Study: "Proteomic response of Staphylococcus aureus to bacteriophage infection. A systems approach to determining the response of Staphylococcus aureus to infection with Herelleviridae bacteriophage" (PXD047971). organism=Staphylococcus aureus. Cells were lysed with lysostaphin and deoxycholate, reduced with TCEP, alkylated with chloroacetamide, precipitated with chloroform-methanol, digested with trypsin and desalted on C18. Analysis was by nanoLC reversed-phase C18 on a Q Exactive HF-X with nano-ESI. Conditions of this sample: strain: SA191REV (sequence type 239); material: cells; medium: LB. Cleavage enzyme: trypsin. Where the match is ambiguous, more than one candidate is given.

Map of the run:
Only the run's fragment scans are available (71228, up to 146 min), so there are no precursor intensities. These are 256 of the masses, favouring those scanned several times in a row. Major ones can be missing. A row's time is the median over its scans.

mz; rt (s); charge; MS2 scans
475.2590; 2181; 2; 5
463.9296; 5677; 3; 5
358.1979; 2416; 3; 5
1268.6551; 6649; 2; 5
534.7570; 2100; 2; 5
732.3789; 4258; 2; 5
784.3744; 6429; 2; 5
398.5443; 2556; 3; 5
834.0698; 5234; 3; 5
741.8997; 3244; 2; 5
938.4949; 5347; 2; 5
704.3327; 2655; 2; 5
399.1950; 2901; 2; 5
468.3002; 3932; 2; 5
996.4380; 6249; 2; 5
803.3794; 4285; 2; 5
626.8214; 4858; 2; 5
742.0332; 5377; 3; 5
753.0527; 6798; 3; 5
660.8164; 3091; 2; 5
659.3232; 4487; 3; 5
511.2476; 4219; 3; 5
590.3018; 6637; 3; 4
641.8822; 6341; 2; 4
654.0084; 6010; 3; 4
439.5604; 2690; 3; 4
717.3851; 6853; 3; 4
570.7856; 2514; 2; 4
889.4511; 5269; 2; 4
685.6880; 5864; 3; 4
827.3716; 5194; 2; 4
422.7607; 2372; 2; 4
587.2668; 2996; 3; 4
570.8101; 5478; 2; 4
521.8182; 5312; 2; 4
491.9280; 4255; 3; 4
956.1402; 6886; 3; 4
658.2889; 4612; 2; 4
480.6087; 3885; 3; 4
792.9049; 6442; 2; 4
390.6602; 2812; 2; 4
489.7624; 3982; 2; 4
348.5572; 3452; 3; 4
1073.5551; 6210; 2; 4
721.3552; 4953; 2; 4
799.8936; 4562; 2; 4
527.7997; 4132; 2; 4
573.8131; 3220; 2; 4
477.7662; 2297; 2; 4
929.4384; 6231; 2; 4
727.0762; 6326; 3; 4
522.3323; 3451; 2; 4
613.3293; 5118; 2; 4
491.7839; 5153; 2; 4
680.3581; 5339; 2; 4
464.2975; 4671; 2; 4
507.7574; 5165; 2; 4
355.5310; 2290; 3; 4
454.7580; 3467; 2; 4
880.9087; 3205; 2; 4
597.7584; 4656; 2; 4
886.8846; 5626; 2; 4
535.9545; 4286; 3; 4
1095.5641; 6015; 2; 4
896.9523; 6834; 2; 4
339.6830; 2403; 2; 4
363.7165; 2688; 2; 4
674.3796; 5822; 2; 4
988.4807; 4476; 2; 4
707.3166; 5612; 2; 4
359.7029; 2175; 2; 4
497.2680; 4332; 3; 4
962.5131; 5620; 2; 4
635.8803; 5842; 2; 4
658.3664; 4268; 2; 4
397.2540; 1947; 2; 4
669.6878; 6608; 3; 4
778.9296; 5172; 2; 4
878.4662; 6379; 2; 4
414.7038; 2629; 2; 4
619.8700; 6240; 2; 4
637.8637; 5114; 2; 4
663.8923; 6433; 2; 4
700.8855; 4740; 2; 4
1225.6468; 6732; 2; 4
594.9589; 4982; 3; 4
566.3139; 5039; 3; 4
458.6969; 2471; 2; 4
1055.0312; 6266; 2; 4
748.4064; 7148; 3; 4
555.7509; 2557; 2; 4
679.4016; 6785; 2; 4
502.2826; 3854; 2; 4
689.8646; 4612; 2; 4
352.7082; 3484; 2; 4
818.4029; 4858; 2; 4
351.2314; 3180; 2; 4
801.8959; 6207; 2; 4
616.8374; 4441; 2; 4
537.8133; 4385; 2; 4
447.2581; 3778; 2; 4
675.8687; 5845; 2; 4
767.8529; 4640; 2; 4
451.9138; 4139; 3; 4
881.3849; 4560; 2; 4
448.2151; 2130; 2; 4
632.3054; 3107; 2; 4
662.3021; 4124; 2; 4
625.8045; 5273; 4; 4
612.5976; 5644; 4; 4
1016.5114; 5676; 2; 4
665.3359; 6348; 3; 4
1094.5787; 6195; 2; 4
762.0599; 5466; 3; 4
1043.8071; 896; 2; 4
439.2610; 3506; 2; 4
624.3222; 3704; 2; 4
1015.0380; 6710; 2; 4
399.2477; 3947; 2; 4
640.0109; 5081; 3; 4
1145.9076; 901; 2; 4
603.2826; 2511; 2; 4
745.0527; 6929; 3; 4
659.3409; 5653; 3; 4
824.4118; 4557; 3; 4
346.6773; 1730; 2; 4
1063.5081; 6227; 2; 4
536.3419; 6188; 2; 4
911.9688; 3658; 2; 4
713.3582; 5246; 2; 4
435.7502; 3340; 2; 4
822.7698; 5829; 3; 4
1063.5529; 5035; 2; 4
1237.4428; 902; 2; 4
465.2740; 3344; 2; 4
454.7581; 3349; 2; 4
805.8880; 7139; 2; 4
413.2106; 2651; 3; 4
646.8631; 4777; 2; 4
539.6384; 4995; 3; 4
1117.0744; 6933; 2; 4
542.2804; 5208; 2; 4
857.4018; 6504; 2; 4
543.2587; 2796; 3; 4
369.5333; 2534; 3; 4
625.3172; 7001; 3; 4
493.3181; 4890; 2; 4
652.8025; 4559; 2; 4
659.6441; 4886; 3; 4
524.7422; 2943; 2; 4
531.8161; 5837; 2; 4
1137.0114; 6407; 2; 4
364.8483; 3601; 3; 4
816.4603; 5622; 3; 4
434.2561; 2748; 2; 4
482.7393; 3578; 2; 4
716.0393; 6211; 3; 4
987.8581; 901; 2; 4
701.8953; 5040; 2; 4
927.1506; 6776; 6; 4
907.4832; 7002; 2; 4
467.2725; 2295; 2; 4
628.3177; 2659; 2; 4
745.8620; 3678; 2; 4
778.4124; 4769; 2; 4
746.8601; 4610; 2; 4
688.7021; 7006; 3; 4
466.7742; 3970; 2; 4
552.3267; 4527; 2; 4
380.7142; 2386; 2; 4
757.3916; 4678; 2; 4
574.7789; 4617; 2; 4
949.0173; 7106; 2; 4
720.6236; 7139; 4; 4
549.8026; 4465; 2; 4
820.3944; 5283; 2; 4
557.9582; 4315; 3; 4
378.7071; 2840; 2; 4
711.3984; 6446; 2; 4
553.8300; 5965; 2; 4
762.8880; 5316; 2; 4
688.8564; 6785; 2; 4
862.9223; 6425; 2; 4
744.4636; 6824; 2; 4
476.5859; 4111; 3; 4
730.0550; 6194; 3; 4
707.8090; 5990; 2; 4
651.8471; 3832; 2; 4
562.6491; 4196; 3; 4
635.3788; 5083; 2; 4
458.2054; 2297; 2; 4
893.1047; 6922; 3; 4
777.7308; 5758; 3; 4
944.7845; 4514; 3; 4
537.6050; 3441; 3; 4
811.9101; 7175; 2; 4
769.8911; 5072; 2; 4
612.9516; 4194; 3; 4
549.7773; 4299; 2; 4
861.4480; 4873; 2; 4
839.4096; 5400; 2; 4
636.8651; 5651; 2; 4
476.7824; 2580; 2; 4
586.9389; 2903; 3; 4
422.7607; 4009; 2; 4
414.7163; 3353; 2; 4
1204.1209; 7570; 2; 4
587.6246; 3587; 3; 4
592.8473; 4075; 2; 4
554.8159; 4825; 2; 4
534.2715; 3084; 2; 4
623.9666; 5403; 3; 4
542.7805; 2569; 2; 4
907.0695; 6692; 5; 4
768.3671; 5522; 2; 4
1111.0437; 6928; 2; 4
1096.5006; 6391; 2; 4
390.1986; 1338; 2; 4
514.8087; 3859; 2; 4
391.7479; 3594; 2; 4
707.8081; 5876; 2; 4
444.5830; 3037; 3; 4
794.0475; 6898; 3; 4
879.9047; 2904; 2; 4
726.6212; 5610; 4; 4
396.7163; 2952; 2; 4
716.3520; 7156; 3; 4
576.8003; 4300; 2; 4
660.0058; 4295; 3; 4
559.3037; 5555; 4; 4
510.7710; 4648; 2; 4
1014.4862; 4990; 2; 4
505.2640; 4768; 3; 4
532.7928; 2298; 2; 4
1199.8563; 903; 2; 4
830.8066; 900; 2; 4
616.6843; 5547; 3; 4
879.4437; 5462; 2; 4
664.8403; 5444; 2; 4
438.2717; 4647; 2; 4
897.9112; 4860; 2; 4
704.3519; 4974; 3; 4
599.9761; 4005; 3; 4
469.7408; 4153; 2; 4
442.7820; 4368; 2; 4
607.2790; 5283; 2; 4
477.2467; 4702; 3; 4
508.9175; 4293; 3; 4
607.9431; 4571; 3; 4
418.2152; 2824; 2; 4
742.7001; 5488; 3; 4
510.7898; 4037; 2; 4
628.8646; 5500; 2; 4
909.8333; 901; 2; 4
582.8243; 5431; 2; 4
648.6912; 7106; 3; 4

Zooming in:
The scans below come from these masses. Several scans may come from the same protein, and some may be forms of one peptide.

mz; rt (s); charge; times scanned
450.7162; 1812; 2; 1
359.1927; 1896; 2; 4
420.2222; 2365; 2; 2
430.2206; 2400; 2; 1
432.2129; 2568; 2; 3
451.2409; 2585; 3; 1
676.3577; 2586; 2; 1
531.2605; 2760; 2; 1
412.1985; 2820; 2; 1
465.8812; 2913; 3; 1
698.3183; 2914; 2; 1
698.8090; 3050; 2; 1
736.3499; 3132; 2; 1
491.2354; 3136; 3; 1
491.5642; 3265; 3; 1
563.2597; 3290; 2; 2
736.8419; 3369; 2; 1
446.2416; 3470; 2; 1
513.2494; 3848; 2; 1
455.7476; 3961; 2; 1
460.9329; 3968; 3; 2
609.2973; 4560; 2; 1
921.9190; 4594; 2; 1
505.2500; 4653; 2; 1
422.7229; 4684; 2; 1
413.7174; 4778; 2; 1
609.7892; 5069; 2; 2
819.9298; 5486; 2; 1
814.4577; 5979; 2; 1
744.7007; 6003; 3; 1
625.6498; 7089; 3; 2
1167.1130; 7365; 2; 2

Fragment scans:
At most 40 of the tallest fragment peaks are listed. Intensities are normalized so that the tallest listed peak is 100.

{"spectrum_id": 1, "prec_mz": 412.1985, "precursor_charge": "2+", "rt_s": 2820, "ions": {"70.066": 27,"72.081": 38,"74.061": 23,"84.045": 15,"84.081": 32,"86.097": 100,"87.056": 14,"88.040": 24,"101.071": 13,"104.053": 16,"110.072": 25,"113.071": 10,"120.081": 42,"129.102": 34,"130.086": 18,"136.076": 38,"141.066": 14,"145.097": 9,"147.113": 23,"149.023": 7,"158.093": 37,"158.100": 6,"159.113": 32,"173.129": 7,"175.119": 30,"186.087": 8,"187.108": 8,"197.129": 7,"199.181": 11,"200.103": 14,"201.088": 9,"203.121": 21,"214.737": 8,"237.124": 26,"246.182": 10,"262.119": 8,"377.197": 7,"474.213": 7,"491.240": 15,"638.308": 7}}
Likeliest peptide: NAFNMAR
Certainty: 98%
Source protein: Purine nucleoside phosphorylase YlmD (ylmD, Q9ZHA4) (or a close relative)
Fragment annotation: 175.12 is y1 +R, 377.20 is y3 +MA, 491.24 is y4 +N, 638.31 is y5 +F, 186.09 is b2 +NA, 474.21 is y4-NH3, 87.06 is a1, 158.09 is a2, 104.05 is immonium M, 120.08 is immonium F

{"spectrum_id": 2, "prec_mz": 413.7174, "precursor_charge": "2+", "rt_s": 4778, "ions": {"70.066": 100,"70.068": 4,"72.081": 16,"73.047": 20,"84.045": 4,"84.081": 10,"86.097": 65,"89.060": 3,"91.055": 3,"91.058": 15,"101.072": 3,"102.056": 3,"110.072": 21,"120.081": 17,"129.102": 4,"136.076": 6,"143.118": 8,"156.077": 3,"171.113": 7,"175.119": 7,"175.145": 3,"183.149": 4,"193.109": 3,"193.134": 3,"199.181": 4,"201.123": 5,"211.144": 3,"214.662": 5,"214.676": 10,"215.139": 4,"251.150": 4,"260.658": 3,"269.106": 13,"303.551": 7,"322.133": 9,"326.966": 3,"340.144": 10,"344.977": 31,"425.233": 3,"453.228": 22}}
Likeliest peptide: not identified

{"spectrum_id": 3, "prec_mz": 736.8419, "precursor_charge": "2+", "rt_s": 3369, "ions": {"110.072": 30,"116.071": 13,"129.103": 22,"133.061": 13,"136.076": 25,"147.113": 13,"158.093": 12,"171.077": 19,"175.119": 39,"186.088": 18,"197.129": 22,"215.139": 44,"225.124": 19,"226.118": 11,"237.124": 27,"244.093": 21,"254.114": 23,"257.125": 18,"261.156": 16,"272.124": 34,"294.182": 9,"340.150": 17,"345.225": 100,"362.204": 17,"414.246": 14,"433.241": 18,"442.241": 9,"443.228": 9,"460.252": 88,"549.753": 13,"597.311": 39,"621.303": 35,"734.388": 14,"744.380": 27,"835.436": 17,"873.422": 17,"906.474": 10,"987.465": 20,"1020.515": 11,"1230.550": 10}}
Likeliest peptide: ELDQNEFHN[+0.9840]GIR
Certainty: 99%
Source protein: Putative sulfur transferase (yibN, A0A0D1J8D5)
Fragment annotation: 175.12 is y1 +R, 345.23 is y3 +GI, 460.25 is y4 +N[+0.9840], 597.31 is y5 +H, 744.38 is y6 +F, 873.42 is y7 +E, 987.47 is y8 +N, 1230.55 is y10 +DQ, 158.09 is y1-NH3, 442.24 is y4-H2O, 443.23 is y4-NH3, 549.75 is y9-NH3++, 225.12 is b2-H2O, 340.15 is b3-H2O, 215.14 is a2, 244.09 is internal-DQ, 110.07 is immonium H

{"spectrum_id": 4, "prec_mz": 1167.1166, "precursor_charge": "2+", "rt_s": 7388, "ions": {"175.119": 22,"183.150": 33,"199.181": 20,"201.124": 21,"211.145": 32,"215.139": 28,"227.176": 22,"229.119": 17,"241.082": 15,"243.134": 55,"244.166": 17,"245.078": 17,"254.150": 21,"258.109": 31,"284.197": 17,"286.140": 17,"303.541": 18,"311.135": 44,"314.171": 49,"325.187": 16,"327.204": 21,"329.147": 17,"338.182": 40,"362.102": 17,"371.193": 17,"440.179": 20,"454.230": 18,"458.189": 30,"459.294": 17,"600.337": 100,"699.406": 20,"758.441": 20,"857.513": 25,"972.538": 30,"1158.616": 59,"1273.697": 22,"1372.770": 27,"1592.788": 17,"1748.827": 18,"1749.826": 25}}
Likeliest peptide: EAQEIYNIVLEAETSAIQAIK
Certainty: 85%
Source protein: Uncharacterized peptidase SAV1708 (SAV1708, Q99TF5)
Fragment annotation: 459.29 is y4, 1273.70 is y12, 1372.77 is y13 +V, 329.15 is b3 +EAQ, 458.19 is b4 +E, 311.14 is b3-H2O, 440.18 is b4-H2O, 314.17 is internal-LEA, 327.20 is internal-NIV, 371.19 is internal-QEI

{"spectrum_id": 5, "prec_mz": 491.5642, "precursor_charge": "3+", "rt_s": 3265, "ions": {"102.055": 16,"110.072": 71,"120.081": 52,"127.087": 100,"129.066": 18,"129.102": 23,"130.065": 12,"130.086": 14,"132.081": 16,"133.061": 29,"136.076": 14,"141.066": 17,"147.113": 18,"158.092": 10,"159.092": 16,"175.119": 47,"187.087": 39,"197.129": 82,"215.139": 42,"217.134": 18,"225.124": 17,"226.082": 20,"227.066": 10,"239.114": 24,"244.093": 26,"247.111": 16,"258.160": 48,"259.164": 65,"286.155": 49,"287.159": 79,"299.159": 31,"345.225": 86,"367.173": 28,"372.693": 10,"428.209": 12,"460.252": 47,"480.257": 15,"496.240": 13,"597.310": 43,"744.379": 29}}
Same neutral mass as scan 3, in a different charge state, but 2 min earlier. Recurring here: that scan's y1, y3, y4, y5 and y6.
Likeliest peptide: ELDQNEFHN[+0.9840]GIR
Certainty: 90%
Source protein: Putative sulfur transferase (yibN, A0A0D1J8D5)
Fragment annotation: 175.12 is y1 +R, 345.23 is y3 +GI, 460.25 is y4 +N[+0.9840], 597.31 is y5 +H, 299.16 is y5++, 744.38 is y6 +F, 372.69 is y6++, 158.09 is y1-NH3, 428.21 is y7-H2O++, 225.12 is b2-H2O, 102.06 is a1, 215.14 is a2, 110.07 is immonium H, 120.08 is immonium F

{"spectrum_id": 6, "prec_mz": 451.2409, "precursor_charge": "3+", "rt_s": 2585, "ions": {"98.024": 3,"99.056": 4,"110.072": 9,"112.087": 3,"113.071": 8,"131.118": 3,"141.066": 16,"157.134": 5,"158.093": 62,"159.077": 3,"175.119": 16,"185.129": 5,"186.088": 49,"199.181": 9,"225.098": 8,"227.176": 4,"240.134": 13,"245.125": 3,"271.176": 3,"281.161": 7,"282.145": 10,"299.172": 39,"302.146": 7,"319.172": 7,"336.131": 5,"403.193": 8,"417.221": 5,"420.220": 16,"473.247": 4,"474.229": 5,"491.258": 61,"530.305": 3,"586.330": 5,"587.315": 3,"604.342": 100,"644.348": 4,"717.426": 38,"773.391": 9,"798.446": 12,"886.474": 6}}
Likeliest peptide: LQSHIENLQNR
Certainty: 99%
Source protein: YtxH domain-containing protein (TMSFP482_17360, A0A5S9I5X8)
Fragment annotation: 175.12 is y1 +R, 417.22 is y3 +QN, 530.31 is y4 +L, 644.35 is y5 +N, 773.39 is y6 +E, 886.47 is y7 +I, 158.09 is y1-NH3, 281.16 is b5-H2O++, 403.19 is b7-NH3++, 110.07 is immonium H, 112.09 is immonium R-NH3

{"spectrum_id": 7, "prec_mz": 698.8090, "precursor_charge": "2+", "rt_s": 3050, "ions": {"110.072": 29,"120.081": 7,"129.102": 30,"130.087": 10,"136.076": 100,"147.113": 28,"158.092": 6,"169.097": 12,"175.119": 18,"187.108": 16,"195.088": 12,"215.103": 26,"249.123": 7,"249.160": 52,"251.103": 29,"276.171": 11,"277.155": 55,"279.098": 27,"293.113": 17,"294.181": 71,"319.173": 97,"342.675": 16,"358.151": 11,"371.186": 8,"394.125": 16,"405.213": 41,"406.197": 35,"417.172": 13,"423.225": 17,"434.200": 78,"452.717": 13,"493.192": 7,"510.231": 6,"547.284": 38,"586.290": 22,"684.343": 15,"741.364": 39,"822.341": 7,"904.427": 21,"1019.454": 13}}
Likeliest peptide: VDYDYGHIN[+0.9840]GSR
Certainty: 99%
Source protein: Putative sulfur transferase (yibN, A0A0D1J8D5)
Fragment annotation: 175.12 is y1 +R, 319.17 is y3 +GS, 434.20 is y4 +N[+0.9840], 547.28 is y5 +I, 684.34 is y6 +H, 342.68 is y6++, 741.36 is y7 +G, 371.19 is y7++, 904.43 is y8 +Y, 452.72 is y8++, 1019.45 is y9 +D, 510.23 is y9++, 215.10 is b2 +VD, 493.19 is b4 +YD, 158.09 is y1-NH3, 417.17 is y4-NH3, 187.11 is a2, 195.09 is internal-GH, 251.10 is internal-DY-CO, 279.10 is internal-DY, 358.15 is internal-YGH, 394.13 is internal-DYD, 110.07 is immonium H, 136.08 is immonium Y

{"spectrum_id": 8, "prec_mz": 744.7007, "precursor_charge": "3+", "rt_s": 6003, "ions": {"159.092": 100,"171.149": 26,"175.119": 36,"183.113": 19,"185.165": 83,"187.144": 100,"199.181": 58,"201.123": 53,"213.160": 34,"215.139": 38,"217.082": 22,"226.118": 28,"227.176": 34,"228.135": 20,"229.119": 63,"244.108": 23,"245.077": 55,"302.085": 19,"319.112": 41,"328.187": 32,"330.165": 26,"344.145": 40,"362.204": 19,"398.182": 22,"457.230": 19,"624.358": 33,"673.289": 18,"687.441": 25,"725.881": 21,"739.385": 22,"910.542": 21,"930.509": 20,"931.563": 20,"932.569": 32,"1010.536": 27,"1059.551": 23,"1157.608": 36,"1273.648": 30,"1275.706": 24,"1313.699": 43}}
Likeliest peptide: no confident match
A peptide near this m/z would explain some peaks: ILLDESIHGVFTGLDAQHLR, charge 3, m/z 745.40; its peaks: 175.12 is y1, 227.18 is b2, 624.36 is y5, 739.39 is y6, 1010.54 is y9, 1157.61 is y10, 1313.70 is y12

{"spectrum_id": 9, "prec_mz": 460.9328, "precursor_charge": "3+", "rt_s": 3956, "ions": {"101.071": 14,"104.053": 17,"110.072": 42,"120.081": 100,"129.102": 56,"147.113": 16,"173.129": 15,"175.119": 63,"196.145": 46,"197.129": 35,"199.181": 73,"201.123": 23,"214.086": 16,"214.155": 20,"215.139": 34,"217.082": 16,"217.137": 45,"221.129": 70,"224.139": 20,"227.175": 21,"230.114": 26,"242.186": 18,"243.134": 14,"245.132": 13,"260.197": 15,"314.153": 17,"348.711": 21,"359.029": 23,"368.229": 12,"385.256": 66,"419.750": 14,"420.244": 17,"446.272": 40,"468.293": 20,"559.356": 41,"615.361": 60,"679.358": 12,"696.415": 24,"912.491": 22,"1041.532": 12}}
Likeliest peptide: LLIESEHLTVAR
Certainty: 99%
Source protein: Uncharacterized peptidase SAV1708 (SAV1708, Q99TF5)
Fragment annotation: 175.12 is y1 +R, 446.27 is y4 +TVA, 559.36 is y5 +L, 696.42 is y6 +H, 348.71 is y6++, 912.49 is y8 +SE, 1041.53 is y9 +E, 227.18 is b2 +LL, 199.18 is a2, 110.07 is immonium H

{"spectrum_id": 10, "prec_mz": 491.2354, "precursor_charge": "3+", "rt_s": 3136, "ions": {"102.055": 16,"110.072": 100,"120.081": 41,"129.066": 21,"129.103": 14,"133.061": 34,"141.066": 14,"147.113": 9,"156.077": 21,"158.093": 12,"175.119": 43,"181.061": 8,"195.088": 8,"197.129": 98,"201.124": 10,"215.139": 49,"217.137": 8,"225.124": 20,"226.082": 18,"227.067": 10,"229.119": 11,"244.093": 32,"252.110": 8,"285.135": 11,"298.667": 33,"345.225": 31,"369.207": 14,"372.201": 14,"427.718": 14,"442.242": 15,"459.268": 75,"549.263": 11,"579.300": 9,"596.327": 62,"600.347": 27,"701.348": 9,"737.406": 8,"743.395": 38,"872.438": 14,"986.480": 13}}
Compared with scan 3, this peptide measures about 0.98 Da lighter. Recurring here: scan 3's y1 and y3. Moved by the same mass: that scan's y4 to 459.27, y5 to 596.33, y6 to 743.40, y7 to 872.44, y8 to 986.48.
Likeliest peptide: ELDQNEFHNGIR
Certainty: 99%
Source protein: Putative sulfur transferase (yibN, A0A0D1J8D5)
Fragment annotation: 175.12 is y1 +R, 345.23 is y3 +GI, 459.27 is y4 +N, 596.33 is y5 +H, 298.67 is y5++, 743.40 is y6 +F, 372.20 is y6++, 872.44 is y7 +E, 986.48 is y8 +N, 158.09 is y1-NH3, 442.24 is y4-NH3, 579.30 is y5-NH3, 427.72 is y7-H2O++, 549.26 is y9-NH3++, 225.12 is b2-H2O, 102.06 is a1, 215.14 is a2, 201.12 is internal-LD-CO, 229.12 is internal-LD, 244.09 is internal-DQ, 252.11 is internal-HN, 285.14 is internal-FH, 110.07 is immonium H, 120.08 is immonium F

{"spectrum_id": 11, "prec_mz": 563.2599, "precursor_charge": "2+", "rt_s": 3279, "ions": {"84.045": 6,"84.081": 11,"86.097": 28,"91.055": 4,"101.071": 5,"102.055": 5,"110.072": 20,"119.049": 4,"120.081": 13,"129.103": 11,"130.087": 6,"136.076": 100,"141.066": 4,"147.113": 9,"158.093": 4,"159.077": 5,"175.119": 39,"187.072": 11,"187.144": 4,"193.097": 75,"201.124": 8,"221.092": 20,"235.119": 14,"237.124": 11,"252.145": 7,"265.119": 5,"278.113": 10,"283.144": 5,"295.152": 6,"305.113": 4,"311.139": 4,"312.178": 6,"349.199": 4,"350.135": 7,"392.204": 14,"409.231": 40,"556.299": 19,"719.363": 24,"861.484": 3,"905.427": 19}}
Likeliest peptide: GYGEYFPHR
Certainty: 99%
Source protein: Uncharacterized peptidase SAV1708 (SAV1708, Q99TF5)
Fragment annotation: 175.12 is y1 +R, 312.18 is y2 +H, 409.23 is y3 +P, 556.30 is y4 +F, 719.36 is y5 +Y, 905.43 is y7 +GE, 221.09 is b2 +GY, 278.11 is b3 +G, 158.09 is y1-NH3, 295.15 is y2-NH3, 392.20 is y3-NH3, 193.10 is a2, 159.08 is internal-GE-CO, 187.07 is internal-GE, 235.12 is internal-PH, 283.14 is internal-YF-CO, 311.14 is internal-YF, 350.14 is internal-YGE, 84.05 is immonium E-H2O, 102.06 is immonium E, 110.07 is immonium H, 120.08 is immonium F, 136.08 is immonium Y

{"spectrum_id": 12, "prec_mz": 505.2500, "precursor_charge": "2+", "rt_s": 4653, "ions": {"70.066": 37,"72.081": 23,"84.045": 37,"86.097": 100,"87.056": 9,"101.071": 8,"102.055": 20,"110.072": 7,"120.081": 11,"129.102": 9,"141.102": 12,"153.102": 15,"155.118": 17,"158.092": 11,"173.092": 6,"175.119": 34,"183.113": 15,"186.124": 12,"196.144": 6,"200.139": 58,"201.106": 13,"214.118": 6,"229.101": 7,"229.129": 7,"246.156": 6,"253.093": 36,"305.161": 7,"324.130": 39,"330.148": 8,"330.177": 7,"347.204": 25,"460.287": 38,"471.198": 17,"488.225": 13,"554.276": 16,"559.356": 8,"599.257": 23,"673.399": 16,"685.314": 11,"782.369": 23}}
Likeliest peptide: NIPMTMFR
Certainty: 98%
Source protein: Putative sulfur transferase (yibN, A0A0D1J8D5)
Fragment annotation: 175.12 is y1 +R, 554.28 is y4 +TMF, 685.31 is y5 +M, 782.37 is y6 +P, 158.09 is y1-NH3, 305.16 is y2-NH3, 87.06 is a1, 200.14 is a2, 201.11 is internal-PM-CO, 229.10 is internal-PM, 330.15 is internal-PMT, 70.07 is immonium P, 86.10 is immonium L/I, 120.08 is immonium F
Apparently also in the isolation window: DHAFQIENVITAR, charge 3, m/z 505.26; its peaks: 246.16 is y2, 253.09 is b2, 324.13 is b3, 347.20 is y3, 460.29 is y4, 471.20 is b4, 559.36 is y5, 599.26 is b5, 673.40 is y6

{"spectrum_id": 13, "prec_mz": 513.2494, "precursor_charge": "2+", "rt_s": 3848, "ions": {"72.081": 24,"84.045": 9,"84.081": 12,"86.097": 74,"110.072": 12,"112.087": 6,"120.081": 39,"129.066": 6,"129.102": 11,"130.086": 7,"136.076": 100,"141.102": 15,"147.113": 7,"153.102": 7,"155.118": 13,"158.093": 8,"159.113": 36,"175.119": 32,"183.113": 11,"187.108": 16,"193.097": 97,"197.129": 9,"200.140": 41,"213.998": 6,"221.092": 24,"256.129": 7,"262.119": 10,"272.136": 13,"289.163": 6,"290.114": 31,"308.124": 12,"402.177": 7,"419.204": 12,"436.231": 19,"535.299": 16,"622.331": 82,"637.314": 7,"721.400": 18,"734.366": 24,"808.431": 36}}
Likeliest peptide: NIPMTM[+15.9949]FR
Certainty: 30%
Other contenders: NIPM[+15.9949]TMFR 25%; TGQRM[+15.9949]FNR 10%
Source protein: Putative sulfur transferase (yibN, A0A0D1J8D5), if the peptide is right
Fragment annotation under the best match: 175.12 is y1 +R, 158.09 is y1-NH3, 637.31 is y5-CH4SO, 734.37 is y6-CH4SO, 200.14 is a2, 86.10 is immonium L/I, 112.09 is immonium R-NH3, 120.08 is immonium F

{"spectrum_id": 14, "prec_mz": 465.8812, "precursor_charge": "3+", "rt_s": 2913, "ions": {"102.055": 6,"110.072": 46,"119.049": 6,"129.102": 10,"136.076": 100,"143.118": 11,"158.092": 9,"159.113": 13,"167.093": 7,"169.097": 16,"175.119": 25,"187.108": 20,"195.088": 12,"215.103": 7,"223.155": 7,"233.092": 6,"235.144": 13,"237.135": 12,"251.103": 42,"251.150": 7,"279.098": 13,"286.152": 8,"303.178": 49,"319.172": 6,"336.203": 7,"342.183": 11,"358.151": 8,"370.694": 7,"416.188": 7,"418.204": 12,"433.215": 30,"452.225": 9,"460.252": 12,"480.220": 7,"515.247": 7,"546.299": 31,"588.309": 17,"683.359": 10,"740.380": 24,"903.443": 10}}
Compared with scan 7, this peptide measures about 0.98 Da lighter. Recurring here: that scan's b2, y1 and y3. Moved by the same mass, divided by the ion's charge: scan 7's y4 to 433.22, y5 to 546.30, y6 to 683.36, y6++ to 342.18, y7 to 740.38.
Likeliest peptide: VDYDYGHINGSR
Certainty: 99%
Source protein: Putative sulfur transferase (yibN, A0A0D1J8D5)
Fragment annotation: 175.12 is y1 +R, 319.17 is y3 +GS, 433.22 is y4 +N, 546.30 is y5 +I, 683.36 is y6 +H, 342.18 is y6++, 740.38 is y7 +G, 370.69 is y7++, 903.44 is y8 +Y, 452.23 is y8++, 215.10 is b2 +VD, 158.09 is y1-NH3, 416.19 is y4-NH3, 187.11 is a2, 167.09 is internal-GH-CO, 195.09 is internal-GH, 223.16 is internal-HI-CO, 251.10 is internal-DY-CO, 251.15 is internal-HI, 279.10 is internal-DY, 358.15 is internal-YGH, 110.07 is immonium H, 136.08 is immonium Y

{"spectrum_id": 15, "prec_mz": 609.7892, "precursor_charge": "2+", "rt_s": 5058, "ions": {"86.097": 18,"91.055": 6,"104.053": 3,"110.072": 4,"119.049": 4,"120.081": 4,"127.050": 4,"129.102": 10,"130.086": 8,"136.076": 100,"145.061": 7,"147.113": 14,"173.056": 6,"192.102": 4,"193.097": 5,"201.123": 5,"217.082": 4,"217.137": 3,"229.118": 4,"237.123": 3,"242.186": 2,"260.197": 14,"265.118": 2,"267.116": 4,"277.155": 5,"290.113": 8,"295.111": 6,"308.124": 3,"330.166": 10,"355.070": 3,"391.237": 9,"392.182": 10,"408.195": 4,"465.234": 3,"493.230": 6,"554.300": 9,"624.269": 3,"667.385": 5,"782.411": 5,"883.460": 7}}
Likeliest peptide: N[+0.9840]GYTDIYMLK
Certainty: 98%
Source protein: Putative sulfur transferase (yibN, A0A0D1J8D5)
Fragment annotation: 147.11 is y1 +K, 260.20 is y2 +L, 391.24 is y3 +M, 554.30 is y4 +Y, 667.39 is y5 +I, 782.41 is y6 +D, 883.46 is y7 +T, 173.06 is b2 +N[+0.9840]G, 129.10 is y1-H2O, 130.09 is y1-NH3, 242.19 is y2-H2O, 145.06 is a2, 308.12 is a3, 201.12 is internal-DI-CO, 217.08 is internal-TD, 229.12 is internal-DI, 237.12 is internal-YT-CO, 265.12 is internal-YT, 267.12 is internal-YM-CO, 277.16 is internal-IY, 295.11 is internal-YM, 330.17 is internal-TDI, 392.18 is internal-DIY, 408.20 is internal-IYM, 493.23 is internal-YTDI, 86.10 is immonium L/I, 104.05 is immonium M, 136.08 is immonium Y

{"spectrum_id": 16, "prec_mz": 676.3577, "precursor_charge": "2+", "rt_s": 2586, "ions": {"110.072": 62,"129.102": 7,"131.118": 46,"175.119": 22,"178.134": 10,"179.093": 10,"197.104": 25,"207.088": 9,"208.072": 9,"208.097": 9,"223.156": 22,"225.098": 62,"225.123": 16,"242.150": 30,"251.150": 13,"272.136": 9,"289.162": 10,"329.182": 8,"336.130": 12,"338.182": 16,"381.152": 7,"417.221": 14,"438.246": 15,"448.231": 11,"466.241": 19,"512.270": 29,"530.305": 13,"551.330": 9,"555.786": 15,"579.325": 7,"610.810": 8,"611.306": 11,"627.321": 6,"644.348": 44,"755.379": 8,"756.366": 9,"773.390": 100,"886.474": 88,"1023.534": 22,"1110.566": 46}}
Same neutral mass as scan 6, in a different charge state and at about the same time. Shared peaks include scan 6's y1, y3, y4, y5, y6 and y7.
Likeliest peptide: LQSHIENLQNR
Certainty: 99%
Source protein: YtxH domain-containing protein (TMSFP482_17360, A0A5S9I5X8)
Fragment annotation: 175.12 is y1 +R, 289.16 is y2 +N, 417.22 is y3 +Q, 530.31 is y4 +L, 644.35 is y5 +N, 773.39 is y6 +E, 886.47 is y7 +I, 1023.53 is y8 +H, 512.27 is y8++, 1110.57 is y9 +S, 555.79 is y9++, 242.15 is b2 +LQ, 329.18 is b3 +S, 466.24 is b4 +H, 579.33 is b5 +I, 272.14 is y2-NH3, 627.32 is y5-NH3, 755.38 is y6-H2O, 756.37 is y6-NH3, 610.81 is y10-H2O++, 611.31 is y10-NH3++, 225.12 is b2-NH3, 448.23 is b4-H2O, 438.25 is a4, 551.33 is a5, 197.10 is internal-SH-CO, 207.09 is internal-SH-H2O, 223.16 is internal-HI-CO, 225.10 is internal-SH, 251.15 is internal-HI, 338.18 is internal-SHI, 110.07 is immonium H

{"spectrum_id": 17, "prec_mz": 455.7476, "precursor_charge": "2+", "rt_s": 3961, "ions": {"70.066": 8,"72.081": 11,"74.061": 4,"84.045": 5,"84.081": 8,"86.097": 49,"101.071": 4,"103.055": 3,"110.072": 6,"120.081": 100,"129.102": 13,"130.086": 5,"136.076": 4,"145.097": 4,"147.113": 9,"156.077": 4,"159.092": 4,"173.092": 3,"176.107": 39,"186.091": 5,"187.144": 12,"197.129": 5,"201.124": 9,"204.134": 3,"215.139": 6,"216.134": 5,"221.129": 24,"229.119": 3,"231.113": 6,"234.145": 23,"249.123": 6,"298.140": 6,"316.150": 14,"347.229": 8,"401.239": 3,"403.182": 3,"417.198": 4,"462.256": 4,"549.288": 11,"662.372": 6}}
Likeliest peptide: FTISDISK
Certainty: 99%
Source protein: tRNA threonylcarbamoyladenosine dehydratase (T(6)A37 dehydratase) (tcdA, A0A0U1MMC9)
Fragment annotation: 147.11 is y1 +K, 234.15 is y2 +S, 347.23 is y3 +I, 462.26 is y4 +D, 549.29 is y5 +S, 662.37 is y6 +I, 249.12 is b2 +FT, 129.10 is y1-H2O, 130.09 is y1-NH3, 216.13 is y2-H2O, 231.11 is b2-H2O, 221.13 is a2, 187.14 is internal-TI-CO, 197.13 is internal-TI-H2O, 201.12 is internal-IS, 215.14 is internal-TI, 229.12 is internal-DI, 298.14 is internal-ISD-H2O, 316.15 is internal-ISD, 403.18 is internal-SDIS, 417.20 is internal-TISD, 74.06 is immonium T, 84.08 is immonium K-NH3, 86.10 is immonium L/I, 120.08 is immonium F

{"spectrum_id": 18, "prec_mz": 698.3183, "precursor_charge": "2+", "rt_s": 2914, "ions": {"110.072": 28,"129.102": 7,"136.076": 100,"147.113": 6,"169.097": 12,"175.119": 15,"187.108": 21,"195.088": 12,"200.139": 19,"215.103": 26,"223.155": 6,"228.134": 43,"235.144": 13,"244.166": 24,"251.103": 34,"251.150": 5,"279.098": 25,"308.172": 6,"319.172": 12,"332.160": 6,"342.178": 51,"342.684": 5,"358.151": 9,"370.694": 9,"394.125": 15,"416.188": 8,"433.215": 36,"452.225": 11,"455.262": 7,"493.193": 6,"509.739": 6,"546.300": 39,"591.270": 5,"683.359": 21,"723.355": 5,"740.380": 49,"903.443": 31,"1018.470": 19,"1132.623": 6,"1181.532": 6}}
Same neutral mass as scan 14, in a different charge state and at about the same time. Shared peaks include that scan's y3, y4, y5, y6, y7, y7++, y8 and y8++.
Likeliest peptide: VDYDYGHINGSR
Certainty: 99%
Source protein: Putative sulfur transferase (yibN, A0A0D1J8D5)
Fragment annotation: 175.12 is y1 +R, 319.17 is y3 +GS, 433.22 is y4 +N, 546.30 is y5 +I, 683.36 is y6 +H, 740.38 is y7 +G, 370.69 is y7++, 903.44 is y8 +Y, 452.23 is y8++, 1018.47 is y9 +D, 509.74 is y9++, 1181.53 is y10 +Y, 591.27 is y10++, 215.10 is b2 +VD, 493.19 is b4 +YD, 416.19 is y4-NH3, 723.36 is y7-NH3, 187.11 is a2, 195.09 is internal-GH, 200.14 is internal-IN-CO, 223.16 is internal-HI-CO, 228.13 is internal-IN, 251.10 is internal-DY-CO, 251.15 is internal-HI, 279.10 is internal-DY, 308.17 is internal-GHI, 358.15 is internal-YGH, 394.13 is internal-DYD, 110.07 is immonium H, 136.08 is immonium Y

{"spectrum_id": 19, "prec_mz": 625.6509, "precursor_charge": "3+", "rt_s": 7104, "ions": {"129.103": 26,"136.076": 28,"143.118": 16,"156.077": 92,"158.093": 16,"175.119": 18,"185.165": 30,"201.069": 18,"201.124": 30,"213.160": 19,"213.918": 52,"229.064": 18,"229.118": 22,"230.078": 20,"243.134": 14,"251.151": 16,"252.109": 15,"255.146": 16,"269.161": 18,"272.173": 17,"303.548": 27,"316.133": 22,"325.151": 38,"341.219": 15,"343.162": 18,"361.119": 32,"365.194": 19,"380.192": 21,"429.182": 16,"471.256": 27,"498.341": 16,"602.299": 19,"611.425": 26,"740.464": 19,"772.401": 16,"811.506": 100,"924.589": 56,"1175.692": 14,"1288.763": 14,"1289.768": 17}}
Likeliest peptide: none found
A peptide near this m/z would explain some peaks: MNDLIINHIAELILPR, charge 3, m/z 625.69; its peaks: 175.12 is y1, 272.17 is y2, 361.12 is b3, 498.34 is y4, 611.43 is y5, 740.46 is y6, 811.51 is y7, 924.59 is y8, 1175.69 is y10

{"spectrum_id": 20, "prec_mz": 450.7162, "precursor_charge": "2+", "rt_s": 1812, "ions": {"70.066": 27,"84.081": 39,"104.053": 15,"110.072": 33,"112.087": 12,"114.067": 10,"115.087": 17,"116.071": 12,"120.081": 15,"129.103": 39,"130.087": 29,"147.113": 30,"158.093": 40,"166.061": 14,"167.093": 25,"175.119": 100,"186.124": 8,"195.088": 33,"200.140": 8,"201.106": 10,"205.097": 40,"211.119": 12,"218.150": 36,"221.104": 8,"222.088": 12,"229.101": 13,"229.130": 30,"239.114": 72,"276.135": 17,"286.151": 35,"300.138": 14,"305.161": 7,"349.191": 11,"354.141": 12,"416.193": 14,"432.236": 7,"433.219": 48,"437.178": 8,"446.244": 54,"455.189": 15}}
Likeliest peptide: THTDPMAK
Certainty: 99%
Source protein: tRNA threonylcarbamoyladenosine dehydratase (T(6)A37 dehydratase) (tcdA, A0A0U1MMC9)
Fragment annotation: 147.11 is y1 +K, 218.15 is y2 +A, 349.19 is y3 +M, 446.24 is y4 +P, 239.11 is b2 +TH, 455.19 is b4 +TD, 129.10 is y1-H2O, 130.09 is y1-NH3, 200.14 is y2-H2O, 221.10 is b2-H2O, 437.18 is b4-H2O, 211.12 is a2, 300.14 is internal-PMA, 354.14 is internal-HTD, 70.07 is immonium P, 84.08 is immonium K-NH3, 104.05 is immonium M, 110.07 is immonium H

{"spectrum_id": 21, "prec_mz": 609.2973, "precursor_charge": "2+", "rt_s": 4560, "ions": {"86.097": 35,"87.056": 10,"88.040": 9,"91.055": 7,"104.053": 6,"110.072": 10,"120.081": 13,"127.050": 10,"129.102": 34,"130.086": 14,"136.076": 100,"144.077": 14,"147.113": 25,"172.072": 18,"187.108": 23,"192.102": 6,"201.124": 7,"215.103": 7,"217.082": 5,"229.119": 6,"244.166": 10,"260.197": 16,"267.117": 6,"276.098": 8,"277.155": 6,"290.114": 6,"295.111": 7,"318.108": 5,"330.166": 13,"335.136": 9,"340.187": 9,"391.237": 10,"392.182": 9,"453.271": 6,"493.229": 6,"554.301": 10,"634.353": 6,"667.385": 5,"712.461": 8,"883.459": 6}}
Relative to scan 15, this peptide measures about 0.98 Da lighter. The peaks in common include scan 15's y1, y2, y3, y4, y5 and y7. Shifted by that mass: that scan's b2 to 172.07.
Likeliest peptide: NGYTDIYMLK
Certainty: 99%
Source protein: Putative sulfur transferase (yibN, A0A0D1J8D5)
Fragment annotation: 147.11 is y1 +K, 260.20 is y2 +L, 391.24 is y3 +M, 554.30 is y4 +Y, 667.39 is y5 +I, 883.46 is y7 +TD, 172.07 is b2 +NG, 335.14 is b3 +Y, 129.10 is y1-H2O, 130.09 is y1-NH3, 318.11 is b3-NH3, 87.06 is a1, 144.08 is a2, 201.12 is internal-DI-CO, 217.08 is internal-TD, 229.12 is internal-DI, 267.12 is internal-YM-CO, 277.16 is internal-IY, 295.11 is internal-YM, 330.17 is internal-TDI, 392.18 is internal-DIY, 493.23 is internal-YTDI, 86.10 is immonium L/I, 88.04 is immonium D, 104.05 is immonium M, 136.08 is immonium Y

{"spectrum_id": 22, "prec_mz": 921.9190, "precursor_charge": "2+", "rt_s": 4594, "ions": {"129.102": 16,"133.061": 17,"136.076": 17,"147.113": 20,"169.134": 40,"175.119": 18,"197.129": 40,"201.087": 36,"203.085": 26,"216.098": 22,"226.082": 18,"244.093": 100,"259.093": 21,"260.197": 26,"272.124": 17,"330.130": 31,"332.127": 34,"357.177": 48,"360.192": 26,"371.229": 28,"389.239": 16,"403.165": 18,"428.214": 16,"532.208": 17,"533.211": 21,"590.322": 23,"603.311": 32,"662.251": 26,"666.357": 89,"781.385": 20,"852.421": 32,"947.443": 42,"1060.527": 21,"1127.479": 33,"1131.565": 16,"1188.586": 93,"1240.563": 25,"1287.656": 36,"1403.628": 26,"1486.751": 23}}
Likeliest peptide: DQPVYLC[+57.0215]DAN[+0.9840]GIASYR
Certainty: 99%
Source protein: Putative sulfur transferase (yibN, A0A0D1J8D5)
Fragment annotation: 175.12 is y1 +R, 666.36 is y6, 781.39 is y7 +N[+0.9840], 852.42 is y8 +A, 1127.48 is y10 +C[+57.0215]D, 1240.56 is y11 +L, 1403.63 is y12 +Y, 244.09 is b2 +DQ, 226.08 is b2-H2O, 216.10 is a2, 357.18 is internal-AN[+0.9840]GI, 360.19 is internal-PVY, 136.08 is immonium Y

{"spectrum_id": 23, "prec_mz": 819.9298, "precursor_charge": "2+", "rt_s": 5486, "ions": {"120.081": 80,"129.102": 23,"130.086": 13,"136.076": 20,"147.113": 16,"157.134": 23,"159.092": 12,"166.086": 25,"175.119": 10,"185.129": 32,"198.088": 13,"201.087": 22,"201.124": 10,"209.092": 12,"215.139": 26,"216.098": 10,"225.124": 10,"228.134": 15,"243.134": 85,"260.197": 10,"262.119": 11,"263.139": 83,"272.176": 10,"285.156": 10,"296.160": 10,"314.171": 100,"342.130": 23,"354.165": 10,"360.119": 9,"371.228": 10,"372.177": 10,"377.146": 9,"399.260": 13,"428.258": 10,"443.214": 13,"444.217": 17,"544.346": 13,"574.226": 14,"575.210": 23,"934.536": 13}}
Likeliest peptide: QSFNDILNYGVQIK
Certainty: 90%
Source protein: YtxH domain-containing protein (TMSFP482_17360, A0A5S9I5X8)
Fragment annotation: 147.11 is y1 +K, 260.20 is y2 +I, 544.35 is y5 +GVQ, 934.54 is y8 +LNY, 216.10 is b2 +QS, 129.10 is y1-H2O, 130.09 is y1-NH3, 371.23 is y3-NH3, 198.09 is b2-H2O, 574.23 is b5-H2O, 575.21 is b5-NH3, 285.16 is internal-GVQ, 377.15 is internal-FND, 120.08 is immonium F, 136.08 is immonium Y

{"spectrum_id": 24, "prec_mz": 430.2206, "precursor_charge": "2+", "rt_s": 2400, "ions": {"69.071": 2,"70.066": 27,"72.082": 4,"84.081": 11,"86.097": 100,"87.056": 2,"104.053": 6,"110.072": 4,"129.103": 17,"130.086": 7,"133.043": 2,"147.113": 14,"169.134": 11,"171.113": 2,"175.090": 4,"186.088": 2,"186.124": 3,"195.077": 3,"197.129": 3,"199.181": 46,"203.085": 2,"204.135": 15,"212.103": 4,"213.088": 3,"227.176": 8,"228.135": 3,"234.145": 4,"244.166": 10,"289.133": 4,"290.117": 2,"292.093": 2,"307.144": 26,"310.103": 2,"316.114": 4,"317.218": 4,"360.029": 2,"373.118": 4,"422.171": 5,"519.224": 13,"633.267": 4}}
Likeliest peptide: LINPDC[+57.0215]K
Certainty: 99%
Source protein: tRNA threonylcarbamoyladenosine dehydratase (T(6)A37 dehydratase) (tcdA, A0A0U1MMC9)
Fragment annotation: 147.11 is y1 +K, 307.14 is y2 +C[+57.0215], 422.17 is y3 +D, 519.22 is y4 +P, 633.27 is y5 +N, 227.18 is b2 +LI, 129.10 is y1-H2O, 130.09 is y1-NH3, 289.13 is y2-H2O, 290.12 is y2-NH3, 199.18 is a2, 212.10 is internal-NP, 213.09 is internal-PD, 228.14 is internal-IN, 373.12 is internal-PDC[+57.0215], 70.07 is immonium P, 84.08 is immonium K-NH3, 86.10 is immonium L/I, 87.06 is immonium N, 133.04 is immonium C(cam)

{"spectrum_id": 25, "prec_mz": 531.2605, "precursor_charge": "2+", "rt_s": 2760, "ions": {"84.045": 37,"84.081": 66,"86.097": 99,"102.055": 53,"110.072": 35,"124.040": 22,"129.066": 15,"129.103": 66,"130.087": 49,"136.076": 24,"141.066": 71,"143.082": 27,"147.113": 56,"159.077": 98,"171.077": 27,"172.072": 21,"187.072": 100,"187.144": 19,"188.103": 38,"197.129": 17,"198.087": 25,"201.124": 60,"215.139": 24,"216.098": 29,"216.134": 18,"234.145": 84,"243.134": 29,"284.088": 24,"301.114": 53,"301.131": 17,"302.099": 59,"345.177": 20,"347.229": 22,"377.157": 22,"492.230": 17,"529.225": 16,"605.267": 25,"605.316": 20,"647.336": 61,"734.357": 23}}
Likeliest peptide: GEDIGNEISK
Certainty: 99%
Source protein: YtxH domain-containing protein (TMSFP482_17360, A0A5S9I5X8)
Fragment annotation: 147.11 is y1 +K, 234.15 is y2 +S, 347.23 is y3 +I, 647.34 is y6 +GNE, 187.07 is b2 +GE, 302.10 is b3 +D, 129.10 is y1-H2O, 130.09 is y1-NH3, 216.13 is y2-H2O, 284.09 is b3-H2O, 159.08 is a2, 172.07 is internal-GN, 201.12 is internal-IS, 215.14 is internal-EI-CO, 243.13 is internal-EI, 301.11 is internal-GNE, 84.05 is immonium E-H2O, 84.08 is immonium K-NH3, 86.10 is immonium L/I, 102.06 is immonium E

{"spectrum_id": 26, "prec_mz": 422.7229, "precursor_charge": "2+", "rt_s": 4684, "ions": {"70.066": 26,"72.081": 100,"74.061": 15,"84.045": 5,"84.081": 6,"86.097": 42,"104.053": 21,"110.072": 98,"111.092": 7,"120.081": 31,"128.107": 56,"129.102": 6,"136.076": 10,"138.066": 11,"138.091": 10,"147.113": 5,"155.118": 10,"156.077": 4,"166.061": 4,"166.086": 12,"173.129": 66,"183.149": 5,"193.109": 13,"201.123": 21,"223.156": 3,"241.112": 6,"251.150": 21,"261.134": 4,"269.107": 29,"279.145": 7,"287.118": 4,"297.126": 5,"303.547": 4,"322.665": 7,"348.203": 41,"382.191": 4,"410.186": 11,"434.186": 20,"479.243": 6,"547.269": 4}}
Likeliest peptide: VTPLHMF
Certainty: 70%
Source protein: tRNA threonylcarbamoyladenosine dehydratase (T(6)A37 dehydratase) (tcdA, A0A0U1MMC9), if the peptide is right
Fragment annotation: 166.09 is y1 +F, 297.13 is y2 +M, 434.19 is y3 +H, 547.27 is y4 +L, 322.67 is y5++ +P, 201.12 is b2 +VT, 173.13 is a2, 223.16 is internal-LH-CO, 241.11 is internal-HM-CO, 251.15 is internal-LH, 269.11 is internal-HM, 348.20 is internal-PLH, 382.19 is internal-LHM, 479.24 is internal-PLHM, 70.07 is immonium P, 72.08 is immonium V, 74.06 is immonium T, 86.10 is immonium L/I, 104.05 is immonium M, 110.07 is immonium H, 120.08 is immonium F

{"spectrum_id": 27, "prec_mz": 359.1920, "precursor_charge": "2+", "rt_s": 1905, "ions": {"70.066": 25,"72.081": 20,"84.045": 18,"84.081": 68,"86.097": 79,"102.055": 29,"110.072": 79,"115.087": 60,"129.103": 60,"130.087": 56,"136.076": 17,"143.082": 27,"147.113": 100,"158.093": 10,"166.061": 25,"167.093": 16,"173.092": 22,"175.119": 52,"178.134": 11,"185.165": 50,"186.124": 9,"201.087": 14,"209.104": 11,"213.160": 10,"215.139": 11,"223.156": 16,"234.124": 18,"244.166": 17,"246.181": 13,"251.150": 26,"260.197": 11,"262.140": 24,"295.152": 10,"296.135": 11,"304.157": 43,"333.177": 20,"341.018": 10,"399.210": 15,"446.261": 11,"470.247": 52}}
Likeliest peptide: AAELADK
Certainty: 99%
Source protein: Uncharacterized peptidase SAV1708 (SAV1708, Q99TF5)
Fragment annotation: 147.11 is y1 +K, 262.14 is y2 +D, 333.18 is y3 +A, 446.26 is y4 +L, 143.08 is b2 +AA, 129.10 is y1-H2O, 130.09 is y1-NH3, 115.09 is a2, 84.05 is immonium E-H2O, 84.08 is immonium K-NH3, 86.10 is immonium L/I, 102.06 is immonium E

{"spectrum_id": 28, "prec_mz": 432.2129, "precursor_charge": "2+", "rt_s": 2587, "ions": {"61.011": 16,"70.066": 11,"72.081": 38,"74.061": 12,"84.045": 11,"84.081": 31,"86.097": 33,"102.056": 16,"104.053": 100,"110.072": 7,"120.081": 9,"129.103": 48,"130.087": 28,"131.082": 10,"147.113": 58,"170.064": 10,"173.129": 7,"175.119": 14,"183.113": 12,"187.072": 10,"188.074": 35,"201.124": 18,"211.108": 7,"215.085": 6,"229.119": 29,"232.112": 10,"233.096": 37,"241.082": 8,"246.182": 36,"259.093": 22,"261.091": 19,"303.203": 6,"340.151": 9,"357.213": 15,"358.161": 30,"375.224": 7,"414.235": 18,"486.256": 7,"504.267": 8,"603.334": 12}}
Likeliest peptide: MEVEEVK
Certainty: 99%
Source protein: Uncharacterized peptidase SAV1708 (SAV1708, Q99TF5)
Fragment annotation: 147.11 is y1 +K, 246.18 is y2 +V, 375.22 is y3 +E, 504.27 is y4 +E, 603.33 is y5 +V, 261.09 is b2 +ME, 129.10 is y1-H2O, 130.09 is y1-NH3, 357.21 is y3-H2O, 486.26 is y4-H2O, 233.10 is a2, 201.12 is internal-EV-CO, 211.11 is internal-EV-H2O, 229.12 is internal-EV, 241.08 is internal-EE-H2O, 259.09 is internal-EE, 340.15 is internal-EVE-H2O, 358.16 is internal-EVE, 72.08 is immonium V, 84.05 is immonium E-H2O, 84.08 is immonium K-NH3, 102.06 is immonium E, 104.05 is immonium M

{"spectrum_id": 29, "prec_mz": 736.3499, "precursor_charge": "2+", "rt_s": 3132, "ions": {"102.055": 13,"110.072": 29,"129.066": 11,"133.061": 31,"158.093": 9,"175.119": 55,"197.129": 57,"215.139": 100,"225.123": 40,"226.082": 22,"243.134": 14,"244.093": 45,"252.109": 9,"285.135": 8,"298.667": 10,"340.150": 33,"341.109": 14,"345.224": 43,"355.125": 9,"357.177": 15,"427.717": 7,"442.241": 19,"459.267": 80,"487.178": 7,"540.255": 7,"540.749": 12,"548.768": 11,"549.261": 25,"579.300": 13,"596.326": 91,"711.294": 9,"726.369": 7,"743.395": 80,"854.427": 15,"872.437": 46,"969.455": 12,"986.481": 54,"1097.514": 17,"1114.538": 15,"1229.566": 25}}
Same neutral mass as scan 10, at another charge and at about the same time. Recurring here: that scan's y1, y3, y4, y5, y6, y7 and y8.
Likeliest peptide: ELDQNEFHNGIR
Certainty: 99%
Source protein: Putative sulfur transferase (yibN, A0A0D1J8D5)
Fragment annotation: 175.12 is y1 +R, 345.22 is y3 +GI, 459.27 is y4 +N, 596.33 is y5 +H, 743.40 is y6 +F, 872.44 is y7 +E, 986.48 is y8 +N, 1114.54 is y9 +Q, 1229.57 is y10 +D, 243.13 is b2 +EL, 158.09 is y1-NH3, 442.24 is y4-NH3, 579.30 is y5-NH3, 726.37 is y6-NH3, 854.43 is y7-H2O, 427.72 is y7-H2O++, 969.46 is y8-NH3, 1097.51 is y9-NH3, 548.77 is y9-H2O++, 549.26 is y9-NH3++, 225.12 is b2-H2O, 340.15 is b3-H2O, 711.29 is b6-H2O, 102.06 is a1, 215.14 is a2, 244.09 is internal-DQ, 252.11 is internal-HN, 285.14 is internal-FH, 357.18 is internal-LDQ, 487.18 is internal-DQNE, 110.07 is immonium H

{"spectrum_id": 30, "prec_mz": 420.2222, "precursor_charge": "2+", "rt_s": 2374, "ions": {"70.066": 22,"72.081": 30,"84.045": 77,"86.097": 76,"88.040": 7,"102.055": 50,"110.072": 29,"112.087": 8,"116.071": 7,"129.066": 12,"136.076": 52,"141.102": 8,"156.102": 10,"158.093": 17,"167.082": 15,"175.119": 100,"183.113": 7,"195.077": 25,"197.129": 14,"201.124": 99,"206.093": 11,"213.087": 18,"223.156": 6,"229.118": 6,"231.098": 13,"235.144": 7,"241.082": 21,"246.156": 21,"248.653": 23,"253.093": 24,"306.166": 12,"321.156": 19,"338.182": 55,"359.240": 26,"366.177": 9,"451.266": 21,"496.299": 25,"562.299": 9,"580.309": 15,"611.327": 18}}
Likeliest peptide: DIDHIAR
Certainty: 99%
Source protein: Uncharacterized peptidase SAV1708 (SAV1708, Q99TF5)
Fragment annotation: 175.12 is y1 +R, 246.16 is y2 +A, 359.24 is y3 +I, 496.30 is y4 +H, 248.65 is y4++, 611.33 is y5 +D, 306.17 is y5++, 229.12 is b2 +DI, 158.09 is y1-NH3, 88.04 is a1, 201.12 is a2, 253.09 is internal-DH, 366.18 is internal-IDH, 86.10 is immonium L/I, 110.07 is immonium H, 112.09 is immonium R-NH3

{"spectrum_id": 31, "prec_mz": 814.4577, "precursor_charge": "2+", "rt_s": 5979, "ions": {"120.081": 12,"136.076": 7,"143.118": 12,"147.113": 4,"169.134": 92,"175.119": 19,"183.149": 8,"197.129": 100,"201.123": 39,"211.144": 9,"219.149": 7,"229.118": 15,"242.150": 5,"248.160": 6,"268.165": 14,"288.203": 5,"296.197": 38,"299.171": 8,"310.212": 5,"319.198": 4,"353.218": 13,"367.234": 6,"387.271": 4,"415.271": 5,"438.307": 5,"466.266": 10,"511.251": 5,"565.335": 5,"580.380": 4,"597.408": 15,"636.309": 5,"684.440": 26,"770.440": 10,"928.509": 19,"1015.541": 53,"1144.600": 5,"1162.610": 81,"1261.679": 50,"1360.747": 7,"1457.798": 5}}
Likeliest peptide: GIPVVFSDESPIVIR
Certainty: 99%
Source protein: tRNA threonylcarbamoyladenosine dehydratase (T(6)A37 dehydratase) (tcdA, A0A0U1MMC9)
Fragment annotation: 175.12 is y1 +R, 288.20 is y2 +I, 387.27 is y3 +V, 597.41 is y5 +PI, 684.44 is y6 +S, 928.51 is y8 +DE, 1015.54 is y9 +S, 1162.61 is y10 +F, 1261.68 is y11 +V, 1360.75 is y12 +V, 1457.80 is y13 +P, 268.17 is b3 +GIP, 367.23 is b4 +V, 580.38 is y5-NH3, 1144.60 is y10-H2O, 143.12 is a2, 169.13 is internal-PV-CO, 183.15 is internal-IP-CO, 197.13 is internal-PV, 211.14 is internal-IP, 296.20 is internal-PVV, 310.21 is internal-IPV, 120.08 is immonium F

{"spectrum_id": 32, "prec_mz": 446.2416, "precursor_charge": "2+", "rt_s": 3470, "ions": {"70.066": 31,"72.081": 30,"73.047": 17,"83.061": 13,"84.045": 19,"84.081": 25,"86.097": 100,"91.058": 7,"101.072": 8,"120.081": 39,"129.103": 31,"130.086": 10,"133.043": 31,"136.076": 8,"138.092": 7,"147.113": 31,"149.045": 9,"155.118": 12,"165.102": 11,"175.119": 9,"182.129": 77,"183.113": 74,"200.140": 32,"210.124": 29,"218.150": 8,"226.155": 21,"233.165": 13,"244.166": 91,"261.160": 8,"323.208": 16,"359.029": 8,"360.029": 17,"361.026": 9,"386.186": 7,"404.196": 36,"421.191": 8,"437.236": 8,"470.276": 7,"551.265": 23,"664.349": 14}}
Likeliest peptide: QVLFC[+57.0215]PK
Certainty: 99%
Source protein: Uncharacterized peptidase SAV1708 (SAV1708, Q99TF5)
Fragment annotation: 147.11 is y1 +K, 244.17 is y2 +P, 404.20 is y3 +C[+57.0215], 551.27 is y4 +F, 664.35 is y5 +L, 129.10 is y1-H2O, 130.09 is y1-NH3, 226.16 is y2-H2O, 386.19 is y3-H2O, 210.12 is b2-H2O, 323.21 is b3-H2O, 470.28 is b4-H2O, 101.07 is a1, 200.14 is a2, 437.24 is precursor-H2O++, 233.17 is internal-LF-CO, 261.16 is internal-LF, 421.19 is internal-LFC[+57.0215], 70.07 is immonium P, 72.08 is immonium V, 84.05 is immonium Q-NH3, 84.08 is immonium K-NH3, 86.10 is immonium L/I, 120.08 is immonium F, 133.04 is immonium C(cam)

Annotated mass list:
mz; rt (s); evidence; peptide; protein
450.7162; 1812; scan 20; THTDPMAK; tcdA
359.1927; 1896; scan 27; AAELADK; SAV1708
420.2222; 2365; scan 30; DIDHIAR; SAV1708
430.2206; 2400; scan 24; LINPDC[+57.0215]K; tcdA
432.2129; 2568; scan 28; MEVEEVK; SAV1708
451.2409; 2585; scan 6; LQSHIENLQNR; YtxH domain-containing protein (A0A5S9I5X8)
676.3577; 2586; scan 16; LQSHIENLQNR; YtxH domain-containing protein (A0A5S9I5X8)
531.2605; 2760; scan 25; GEDIGNEISK; YtxH domain-containing protein (A0A5S9I5X8)
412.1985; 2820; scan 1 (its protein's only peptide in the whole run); NAFNMAR; ylmD (or a close relative) (rests on one peptide)
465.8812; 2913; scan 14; VDYDYGHINGSR; yibN
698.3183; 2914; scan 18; VDYDYGHINGSR; yibN
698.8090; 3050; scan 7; VDYDYGHIN[+0.9840]GSR; yibN
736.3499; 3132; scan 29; ELDQNEFHNGIR; yibN
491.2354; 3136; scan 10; ELDQNEFHNGIR; yibN
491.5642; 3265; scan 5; ELDQNEFHN[+0.9840]GIR; yibN
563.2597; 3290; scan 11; GYGEYFPHR; SAV1708
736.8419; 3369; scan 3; ELDQNEFHN[+0.9840]GIR; yibN
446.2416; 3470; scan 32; QVLFC[+57.0215]PK; SAV1708
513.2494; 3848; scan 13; NIPMTM[+15.9949]FR (only a guess); yibN, if the peptide is right
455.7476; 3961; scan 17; FTISDISK; tcdA
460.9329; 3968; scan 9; LLIESEHLTVAR; SAV1708
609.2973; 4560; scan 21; NGYTDIYMLK; yibN
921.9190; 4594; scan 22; DQPVYLC[+57.0215]DAN[+0.9840]GIASYR; yibN
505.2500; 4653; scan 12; NIPMTMFR; yibN
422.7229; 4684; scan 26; VTPLHMF (uncertain); tcdA, if the peptide is right
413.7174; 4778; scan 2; unlabelled; -
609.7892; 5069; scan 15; N[+0.9840]GYTDIYMLK; yibN
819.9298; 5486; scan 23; QSFNDILNYGVQIK; YtxH domain-containing protein (A0A5S9I5X8)
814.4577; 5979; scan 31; GIPVVFSDESPIVIR; tcdA
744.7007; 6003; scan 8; unlabelled; -
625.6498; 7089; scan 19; unlabelled; -
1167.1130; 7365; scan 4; EAQEIYNIVLEAETSAIQAIK; SAV1708

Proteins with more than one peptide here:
- Scans 3, 5, 7, 10, 12, 14, 15, 18, 21, 22 and 29: 5 peptides of Putative sulfur transferase (yibN, A0A0D1J8D5). These scans cover residues 32-43, 54-73, 82-97 and 105-114 of its 128 residues. Scan 13 may belong here too.
- Scans 4, 9, 11, 27, 28, 30 and 32: 7 peptides of Uncharacterized peptidase SAV1708 (SAV1708, Q99TF5). These scans cover residues 52-65, 93-104, 142-148, 239-259, 266-272 and 279-287 of its 351 residues.
- Scans 6, 16, 23 and 25: 3 peptides of YtxH domain-containing protein (TMSFP482_17360, A0A5S9I5X8). These scans cover residues 56-69 and 101-121 of its 121 residues.
- Scans 17, 20, 24 and 31: 4 peptides of tRNA threonylcarbamoyladenosine dehydratase (T(6)A37 dehydratase) (tcdA, A0A0U1MMC9). These scans cover residues 87-93, 157-172 and 186-200 of its 257 residues. Scan 26 may belong here too.